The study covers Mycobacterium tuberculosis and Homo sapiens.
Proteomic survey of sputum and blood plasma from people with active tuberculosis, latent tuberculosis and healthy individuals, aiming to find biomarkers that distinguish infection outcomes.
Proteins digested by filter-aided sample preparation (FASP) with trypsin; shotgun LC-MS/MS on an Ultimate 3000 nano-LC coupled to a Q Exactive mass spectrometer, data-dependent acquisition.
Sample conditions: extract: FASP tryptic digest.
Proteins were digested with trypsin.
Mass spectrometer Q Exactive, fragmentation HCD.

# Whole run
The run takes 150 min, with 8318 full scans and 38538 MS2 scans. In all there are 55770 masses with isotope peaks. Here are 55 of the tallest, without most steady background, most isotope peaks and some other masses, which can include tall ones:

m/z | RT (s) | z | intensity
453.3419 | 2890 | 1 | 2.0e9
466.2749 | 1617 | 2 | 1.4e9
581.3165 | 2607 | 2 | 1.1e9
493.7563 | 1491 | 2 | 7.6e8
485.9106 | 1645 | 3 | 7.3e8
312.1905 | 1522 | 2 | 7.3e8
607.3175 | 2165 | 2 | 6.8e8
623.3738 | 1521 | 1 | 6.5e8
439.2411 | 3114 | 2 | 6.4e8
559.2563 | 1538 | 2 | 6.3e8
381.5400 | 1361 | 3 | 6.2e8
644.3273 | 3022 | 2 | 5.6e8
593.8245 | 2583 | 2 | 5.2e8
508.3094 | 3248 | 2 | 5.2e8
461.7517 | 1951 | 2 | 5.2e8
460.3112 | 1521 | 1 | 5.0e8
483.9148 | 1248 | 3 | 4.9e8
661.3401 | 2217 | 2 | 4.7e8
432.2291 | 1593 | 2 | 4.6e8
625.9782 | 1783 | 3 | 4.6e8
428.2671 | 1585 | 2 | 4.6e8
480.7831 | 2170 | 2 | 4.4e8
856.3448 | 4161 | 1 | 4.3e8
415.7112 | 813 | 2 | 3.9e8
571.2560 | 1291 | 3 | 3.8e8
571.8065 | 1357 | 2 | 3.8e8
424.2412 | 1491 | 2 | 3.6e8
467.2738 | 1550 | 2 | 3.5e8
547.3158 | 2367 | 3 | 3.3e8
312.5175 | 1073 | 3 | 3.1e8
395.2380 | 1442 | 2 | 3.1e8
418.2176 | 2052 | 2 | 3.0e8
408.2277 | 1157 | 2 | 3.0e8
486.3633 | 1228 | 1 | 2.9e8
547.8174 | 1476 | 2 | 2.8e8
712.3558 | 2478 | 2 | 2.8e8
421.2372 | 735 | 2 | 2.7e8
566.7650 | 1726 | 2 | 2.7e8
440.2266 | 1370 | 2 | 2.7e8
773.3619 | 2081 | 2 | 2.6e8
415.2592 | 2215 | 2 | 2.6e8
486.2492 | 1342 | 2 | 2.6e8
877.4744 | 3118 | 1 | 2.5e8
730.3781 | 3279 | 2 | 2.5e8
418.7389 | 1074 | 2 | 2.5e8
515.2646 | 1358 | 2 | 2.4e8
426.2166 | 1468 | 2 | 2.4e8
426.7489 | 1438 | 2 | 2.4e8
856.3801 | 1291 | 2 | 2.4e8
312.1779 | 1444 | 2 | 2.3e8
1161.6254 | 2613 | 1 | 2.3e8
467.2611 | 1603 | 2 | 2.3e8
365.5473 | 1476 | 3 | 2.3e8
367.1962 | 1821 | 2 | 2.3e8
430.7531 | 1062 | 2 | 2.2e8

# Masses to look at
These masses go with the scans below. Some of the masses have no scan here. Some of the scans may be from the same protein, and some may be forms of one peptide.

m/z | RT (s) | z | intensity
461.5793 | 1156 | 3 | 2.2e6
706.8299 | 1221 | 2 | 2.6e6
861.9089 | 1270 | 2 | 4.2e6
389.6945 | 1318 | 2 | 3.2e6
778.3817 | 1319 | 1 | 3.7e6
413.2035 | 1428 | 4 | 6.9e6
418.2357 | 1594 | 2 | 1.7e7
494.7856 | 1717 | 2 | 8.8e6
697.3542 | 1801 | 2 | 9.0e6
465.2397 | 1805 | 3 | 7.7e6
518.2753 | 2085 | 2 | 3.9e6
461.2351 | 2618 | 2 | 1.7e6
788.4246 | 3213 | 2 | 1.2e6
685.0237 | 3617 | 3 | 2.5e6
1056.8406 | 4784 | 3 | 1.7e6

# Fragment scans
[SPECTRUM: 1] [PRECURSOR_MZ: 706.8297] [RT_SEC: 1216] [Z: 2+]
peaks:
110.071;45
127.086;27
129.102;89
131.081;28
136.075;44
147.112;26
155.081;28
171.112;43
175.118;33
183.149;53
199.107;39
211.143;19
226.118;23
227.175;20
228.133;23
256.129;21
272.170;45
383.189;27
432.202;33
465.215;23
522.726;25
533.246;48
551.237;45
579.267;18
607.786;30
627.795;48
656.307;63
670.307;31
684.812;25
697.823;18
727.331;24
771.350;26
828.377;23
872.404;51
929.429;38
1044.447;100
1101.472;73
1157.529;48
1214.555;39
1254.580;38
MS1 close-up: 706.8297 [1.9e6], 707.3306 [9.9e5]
Sequences that fit:
1. TPLGDTTH[Carbamidomethyl]TC[Carbamidomethyl]PR 0.70
From: Immunoglobulin heavy constant gamma 3 (IGHG3, P01860), if the peptide is right
Identified fragments: [(110.071, "imm H"), (171.112, "a2"), (175.118, "y1"), (183.149, "int. PL-CO"), (199.107, "b2"), (211.143, "int. PL"), (272.170, "y2"), (383.189, "int. PLGD"), (432.202, "y3"), (465.215, "y7^2+"), (522.726, "y8^2+"), (533.246, "y4"), (551.237, "y9^2+"), (607.786, "y10^2+"), (656.307, "y11^2+"), (697.823, "prec-H2O^2+"), (727.331, "y5"), (828.377, "y6"), (929.429, "y7"), (1044.447, "y8"), (1101.472, "y9"), (1214.555, "y10")]

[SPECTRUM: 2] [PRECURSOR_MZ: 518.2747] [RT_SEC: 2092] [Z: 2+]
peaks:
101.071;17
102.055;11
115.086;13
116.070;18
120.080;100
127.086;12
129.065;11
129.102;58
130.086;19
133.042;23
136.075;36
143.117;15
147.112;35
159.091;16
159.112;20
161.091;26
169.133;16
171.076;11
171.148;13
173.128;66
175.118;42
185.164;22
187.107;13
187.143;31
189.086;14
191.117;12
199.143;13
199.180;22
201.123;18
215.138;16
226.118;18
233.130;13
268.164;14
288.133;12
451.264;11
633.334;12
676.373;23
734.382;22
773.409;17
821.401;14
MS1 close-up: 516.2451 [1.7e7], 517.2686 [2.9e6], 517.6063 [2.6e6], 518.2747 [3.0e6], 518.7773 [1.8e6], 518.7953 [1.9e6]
Sequences that fit:
1. TSLTWNSVK 0.99
From: Lactotransferrin (LTF, P02788)
Identified fragments: [(129.102, "y1-H2O"), (130.086, "y1-NH3"), (147.112, "y1"), (159.091, "imm W"), (161.091, "a2"), (171.076, "b2-H2O"), (189.086, "b2"), (633.334, "y5"), (734.382, "y6")]

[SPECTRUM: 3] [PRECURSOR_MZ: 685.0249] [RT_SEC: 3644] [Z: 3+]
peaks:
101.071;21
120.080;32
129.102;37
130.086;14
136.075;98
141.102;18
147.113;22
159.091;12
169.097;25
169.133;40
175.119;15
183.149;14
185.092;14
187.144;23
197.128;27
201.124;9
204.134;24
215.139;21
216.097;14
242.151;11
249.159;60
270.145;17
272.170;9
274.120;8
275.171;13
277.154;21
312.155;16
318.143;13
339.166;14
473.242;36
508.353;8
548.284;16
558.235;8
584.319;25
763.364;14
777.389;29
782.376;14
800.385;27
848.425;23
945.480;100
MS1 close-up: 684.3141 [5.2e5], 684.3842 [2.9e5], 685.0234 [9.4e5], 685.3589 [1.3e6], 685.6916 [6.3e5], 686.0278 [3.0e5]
Sequences that fit:
1. LYTTSSQLTLPATQC[Carbamidomethyl]LAGK 0.90
From: Immunoglobulin heavy constant alpha 1 (IGHA1, P01876)
Identified fragments: [(101.071, "imm Q"), (129.102, "y1-H2O"), (130.086, "y1-NH3"), (136.075, "imm Y"), (141.102, "int. PA-CO"), (147.113, "y1"), (169.097, "int. PA"), (187.144, "int. LT-CO"), (197.128, "int. LT-H2O"), (204.134, "y2"), (215.139, "int. LT"), (216.097, "int. SQ"), (242.151, "int. QL"), (249.159, "a2"), (270.145, "int. PAT"), (274.120, "int. C[Carbamidomethyl]L"), (275.171, "y3"), (277.154, "b2"), (473.242, "y9^2+"), (548.284, "y5"), (558.235, "int. PATQC[Carbamidomethyl]"), (763.364, "b7-H2O"), (777.389, "y7"), (848.425, "y8"), (945.480, "y9")]

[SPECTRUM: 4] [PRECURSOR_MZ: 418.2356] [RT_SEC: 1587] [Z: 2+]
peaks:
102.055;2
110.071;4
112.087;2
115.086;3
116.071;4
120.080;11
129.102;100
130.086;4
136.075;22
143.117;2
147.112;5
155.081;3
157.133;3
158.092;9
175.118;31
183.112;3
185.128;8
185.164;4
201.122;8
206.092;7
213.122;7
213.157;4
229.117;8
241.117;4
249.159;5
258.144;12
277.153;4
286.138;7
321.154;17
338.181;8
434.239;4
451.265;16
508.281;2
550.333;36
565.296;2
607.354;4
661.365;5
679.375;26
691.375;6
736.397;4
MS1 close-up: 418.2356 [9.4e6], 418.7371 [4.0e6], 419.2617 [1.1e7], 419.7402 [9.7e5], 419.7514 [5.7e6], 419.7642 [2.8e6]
Sequences that fit: unassigned

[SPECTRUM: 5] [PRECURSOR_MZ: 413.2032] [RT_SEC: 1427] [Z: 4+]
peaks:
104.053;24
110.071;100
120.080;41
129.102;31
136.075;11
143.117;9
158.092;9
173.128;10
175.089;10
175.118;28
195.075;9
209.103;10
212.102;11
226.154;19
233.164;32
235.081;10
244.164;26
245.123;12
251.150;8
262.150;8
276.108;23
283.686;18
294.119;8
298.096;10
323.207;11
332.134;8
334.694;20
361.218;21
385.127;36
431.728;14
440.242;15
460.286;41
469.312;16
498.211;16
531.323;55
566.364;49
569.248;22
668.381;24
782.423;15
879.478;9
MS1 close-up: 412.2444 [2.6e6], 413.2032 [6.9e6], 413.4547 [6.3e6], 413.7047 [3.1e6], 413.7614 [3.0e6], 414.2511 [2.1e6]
Sequences that fit:
1. SC[Carbamidomethyl]HLAMAPNHAVVSR 0.99
From: Lactotransferrin (LTF, P02788)
Identified fragments: [(104.053, "imm M"), (110.071, "imm H"), (158.092, "y1-NH3"), (175.118, "y1"), (209.103, "int. HA"), (212.102, "int. PN"), (245.123, "y2-NH3"), (251.150, "int. HL"), (262.150, "y2"), (298.096, "int. C[Carbamidomethyl]H"), (334.694, "y6^2+"), (361.218, "y3"), (385.127, "b3"), (431.728, "y8-NH3^2+"), (440.242, "y8^2+"), (460.286, "y4"), (498.211, "b4"), (531.323, "y5"), (569.248, "b5"), (668.381, "y6"), (782.423, "y7"), (879.478, "y8")]

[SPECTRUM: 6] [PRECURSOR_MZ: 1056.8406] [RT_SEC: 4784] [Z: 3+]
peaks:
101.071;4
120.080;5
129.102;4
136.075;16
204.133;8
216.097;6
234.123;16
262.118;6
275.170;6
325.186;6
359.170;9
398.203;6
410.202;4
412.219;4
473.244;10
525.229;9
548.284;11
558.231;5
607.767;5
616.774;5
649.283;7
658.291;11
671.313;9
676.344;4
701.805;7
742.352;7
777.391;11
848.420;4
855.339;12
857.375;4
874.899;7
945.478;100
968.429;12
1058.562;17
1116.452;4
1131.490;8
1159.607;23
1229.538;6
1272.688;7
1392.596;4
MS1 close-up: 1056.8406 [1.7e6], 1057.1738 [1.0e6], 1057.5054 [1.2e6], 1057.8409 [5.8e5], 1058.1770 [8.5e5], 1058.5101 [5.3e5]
Compared with scan 3, the neutral mass is about 1115.45 Da heavier. Recurring here: that scan's y2, y3, y5, y7, y8, y9 and y9^2+. Shifted by that mass: scan 3's b2 to 1392.596 (b13 here).
Sequences that fit:
1. NFPPSQDASGDLYTTSSQLTLPATQC[Carbamidomethyl]LAGK 0.99
From: Immunoglobulin heavy constant alpha 1 (IGHA1, P01876)
Identified fragments: [(101.071, "imm Q"), (120.080, "imm F"), (129.102, "y1-H2O"), (136.075, "imm Y"), (204.133, "y2"), (216.097, "int. SQ"), (234.123, "a2"), (262.118, "b2"), (275.170, "y3"), (359.170, "b3"), (398.203, "int. PATQ"), (410.202, "int. PPSQ"), (473.244, "y9^2+"), (525.229, "int. PPSQD"), (548.284, "y5"), (558.231, "int. PATQC[Carbamidomethyl]"), (671.313, "b6"), (676.344, "y6"), (777.391, "y7"), (848.420, "y8"), (857.375, "b8"), (945.478, "y9"), (1058.562, "y10"), (1116.452, "b11"), (1159.607, "y11"), (1229.538, "b12"), (1272.688, "y12"), (1392.596, "b13")]

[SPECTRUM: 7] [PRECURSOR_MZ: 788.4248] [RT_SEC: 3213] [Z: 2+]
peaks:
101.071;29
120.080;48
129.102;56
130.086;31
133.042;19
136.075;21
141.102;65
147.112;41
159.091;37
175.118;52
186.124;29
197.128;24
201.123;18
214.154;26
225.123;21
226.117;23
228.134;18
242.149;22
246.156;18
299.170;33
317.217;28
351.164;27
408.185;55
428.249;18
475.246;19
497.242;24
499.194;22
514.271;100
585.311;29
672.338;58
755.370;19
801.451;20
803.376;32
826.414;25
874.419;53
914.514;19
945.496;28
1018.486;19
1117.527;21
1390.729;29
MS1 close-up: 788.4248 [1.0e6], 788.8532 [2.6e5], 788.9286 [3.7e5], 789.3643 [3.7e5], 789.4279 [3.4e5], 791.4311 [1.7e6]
Sequences that fit:
1. K[Carbamidomethyl]GGSFQLNELQGLK 0.25
2. [Carbamidomethyl]-KGGSFQLNELQGLK 0.10
From: Lactotransferrin (LTF, P02788), if the peptide is right
Identified fragments for the first candidate: [(101.071, "imm Q"), (120.080, "imm F"), (129.102, "y1-H2O"), (130.086, "y1-NH3"), (147.112, "y1"), (226.117, "b2-NH3"), (299.170, "int. LQG"), (317.217, "y3"), (428.249, "y4-NH3"), (801.451, "y7"), (914.514, "y8"), (1018.486, "b9"), (1390.729, "y13")]

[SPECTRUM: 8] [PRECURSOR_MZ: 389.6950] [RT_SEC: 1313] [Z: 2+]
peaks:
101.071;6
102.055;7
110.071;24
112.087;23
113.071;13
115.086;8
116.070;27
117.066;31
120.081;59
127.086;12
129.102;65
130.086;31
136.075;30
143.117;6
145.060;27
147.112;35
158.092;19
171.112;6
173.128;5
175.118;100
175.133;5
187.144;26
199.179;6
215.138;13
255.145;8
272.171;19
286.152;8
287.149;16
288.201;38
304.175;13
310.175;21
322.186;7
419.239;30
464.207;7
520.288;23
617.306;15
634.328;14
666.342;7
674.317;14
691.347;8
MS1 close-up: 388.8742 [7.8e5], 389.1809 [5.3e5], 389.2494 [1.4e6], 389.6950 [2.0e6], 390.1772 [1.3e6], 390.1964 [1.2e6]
Sequences that fit:
1. SGNTFRP 0.99
From: Immunoglobulin heavy constant alpha 1 (IGHA1, P01876) (or a close relative)
Identified fragments: [(112.087, "imm R-NH3"), (116.070, "y1"), (117.066, "a2"), (120.081, "imm F"), (145.060, "b2"), (255.145, "y2-NH3"), (272.171, "y2"), (419.239, "y3"), (520.288, "y4"), (617.306, "y5-NH3"), (634.328, "y5"), (674.317, "y6-NH3"), (691.347, "y6")]

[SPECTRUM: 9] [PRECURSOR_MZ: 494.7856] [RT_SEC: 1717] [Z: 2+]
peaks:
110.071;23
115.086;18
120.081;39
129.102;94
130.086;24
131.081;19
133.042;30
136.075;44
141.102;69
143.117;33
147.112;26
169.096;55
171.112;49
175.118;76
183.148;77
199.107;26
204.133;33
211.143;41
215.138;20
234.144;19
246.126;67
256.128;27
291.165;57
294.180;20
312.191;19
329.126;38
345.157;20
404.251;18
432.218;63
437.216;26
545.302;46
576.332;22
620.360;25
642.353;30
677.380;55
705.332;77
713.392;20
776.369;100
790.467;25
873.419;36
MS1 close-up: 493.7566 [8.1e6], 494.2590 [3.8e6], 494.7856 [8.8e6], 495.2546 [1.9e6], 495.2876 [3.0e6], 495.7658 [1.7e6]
Sequences that fit: unassigned

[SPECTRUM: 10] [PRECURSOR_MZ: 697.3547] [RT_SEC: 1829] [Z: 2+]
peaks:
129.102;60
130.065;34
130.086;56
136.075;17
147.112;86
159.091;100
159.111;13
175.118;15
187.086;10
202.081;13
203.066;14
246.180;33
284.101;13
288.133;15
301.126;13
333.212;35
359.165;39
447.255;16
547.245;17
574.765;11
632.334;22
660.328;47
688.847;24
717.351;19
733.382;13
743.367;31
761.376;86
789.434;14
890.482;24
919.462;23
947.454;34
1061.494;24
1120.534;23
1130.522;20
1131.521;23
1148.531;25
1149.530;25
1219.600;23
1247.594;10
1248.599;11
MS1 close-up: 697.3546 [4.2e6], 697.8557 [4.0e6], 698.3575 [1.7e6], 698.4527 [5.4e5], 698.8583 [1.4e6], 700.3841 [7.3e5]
Sequences that fit:
1. RSDTSLTWNSVK 0.99
From: Lactotransferrin (LTF, P02788)
Identified fragments: [(129.102, "y1-H2O"), (130.086, "y1-NH3"), (147.112, "y1"), (159.091, "imm W"), (202.081, "int. NS"), (203.066, "int. SD"), (246.180, "y2"), (288.133, "int. TW"), (301.126, "int. WN"), (333.212, "y3"), (359.165, "b3"), (447.255, "y4"), (547.245, "b5"), (574.765, "b10^2+"), (632.334, "a6"), (660.328, "b6"), (688.847, "prec-NH3^2+"), (717.351, "y6-NH3"), (733.382, "a7"), (743.367, "b7-H2O"), (761.376, "b7"), (919.462, "a8"), (947.454, "b8"), (1061.494, "b9"), (1120.534, "a10"), (1130.522, "b10-H2O"), (1131.521, "b10-H2O iso1"), (1148.531, "b10"), (1149.530, "b10 iso1"), (1219.600, "y11-H2O"), (1247.594, "b11"), (1248.599, "b11 iso1")]

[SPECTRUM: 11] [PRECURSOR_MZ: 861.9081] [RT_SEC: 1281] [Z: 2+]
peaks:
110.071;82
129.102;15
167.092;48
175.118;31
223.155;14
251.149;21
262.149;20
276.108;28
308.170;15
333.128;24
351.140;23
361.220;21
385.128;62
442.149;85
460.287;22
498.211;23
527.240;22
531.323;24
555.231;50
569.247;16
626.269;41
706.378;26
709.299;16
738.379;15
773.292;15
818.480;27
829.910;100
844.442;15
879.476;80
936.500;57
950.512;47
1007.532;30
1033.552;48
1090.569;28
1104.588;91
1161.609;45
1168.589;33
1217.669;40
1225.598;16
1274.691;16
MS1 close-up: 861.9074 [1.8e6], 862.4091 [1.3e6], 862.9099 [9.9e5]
Against scan 5, the neutral mass is about 73.02 Da heavier. Recurring here: that scan's y1, y2, y3, y4, y5 and y8.
Sequences that fit:
1. SC[Carbamidomethyl]H[Carbamidomethyl]LAM[Oxidation]APNHAVVSR 0.60
2. [Carbamidomethyl]-SC[Carbamidomethyl]HLAM[Oxidation]APNHAVVSR 0.05
From: Lactotransferrin (LTF, P02788), if the peptide is right
Identified fragments for the first candidate: [(110.071, "imm H"), (175.118, "y1"), (262.149, "y2"), (308.170, "int. HAV"), (361.220, "y3"), (442.149, "b3"), (460.287, "y4"), (527.240, "a4"), (531.323, "y5"), (555.231, "b4"), (626.269, "b5"), (706.378, "y13-CH4SO^2+"), (738.379, "y13^2+"), (773.292, "b6"), (829.910, "prec-CH4SO^2+"), (879.476, "y8"), (950.512, "y9"), (1033.552, "y10-CH4SO"), (1104.588, "y11-CH4SO"), (1168.589, "y11"), (1217.669, "y12-CH4SO")]

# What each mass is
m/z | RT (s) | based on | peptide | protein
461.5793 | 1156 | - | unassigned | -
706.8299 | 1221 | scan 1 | TPLGDTTH[Carbamidomethyl]TC[Carbamidomethyl]PR (uncertain) | IGHG3, if the peptide is right
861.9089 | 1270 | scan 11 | SC[Carbamidomethyl]H[Carbamidomethyl]LAM[Oxidation]APNHAVVSR (uncertain) | LTF, if the peptide is right
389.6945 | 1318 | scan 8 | SGNTFRP | IGHA1 (or a close relative)
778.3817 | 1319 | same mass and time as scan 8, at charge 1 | SGNTFRP | IGHA1 (or a close relative)
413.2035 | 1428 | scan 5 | SC[Carbamidomethyl]HLAMAPNHAVVSR | LTF
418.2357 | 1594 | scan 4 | unassigned | -
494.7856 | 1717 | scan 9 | unassigned | -
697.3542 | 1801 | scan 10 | RSDTSLTWNSVK | LTF
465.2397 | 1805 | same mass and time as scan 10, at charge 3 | RSDTSLTWNSVK | LTF
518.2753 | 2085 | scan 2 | TSLTWNSVK | LTF
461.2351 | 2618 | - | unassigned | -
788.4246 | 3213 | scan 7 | K[Carbamidomethyl]GGSFQLNELQGLK (only a guess) | LTF, if the peptide is right
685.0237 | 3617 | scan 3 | LYTTSSQLTLPATQC[Carbamidomethyl]LAGK | IGHA1
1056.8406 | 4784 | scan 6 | NFPPSQDASGDLYTTSSQLTLPATQC[Carbamidomethyl]LAGK | IGHA1

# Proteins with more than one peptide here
- Scans 2, 5 and 10: 3 peptides of Lactotransferrin (LTF, P02788). These scans cover residues 462-473 and 607-621 of its 710 residues. Scans 7 and 11 may belong here too.
- Scans 3, 6 and 8: 3 peptides of Immunoglobulin heavy constant alpha 1 (IGHA1, P01876). These scans cover residues 52-81 and 222-228 of its 398 residues. 1 of the peptides could also come from a close relative.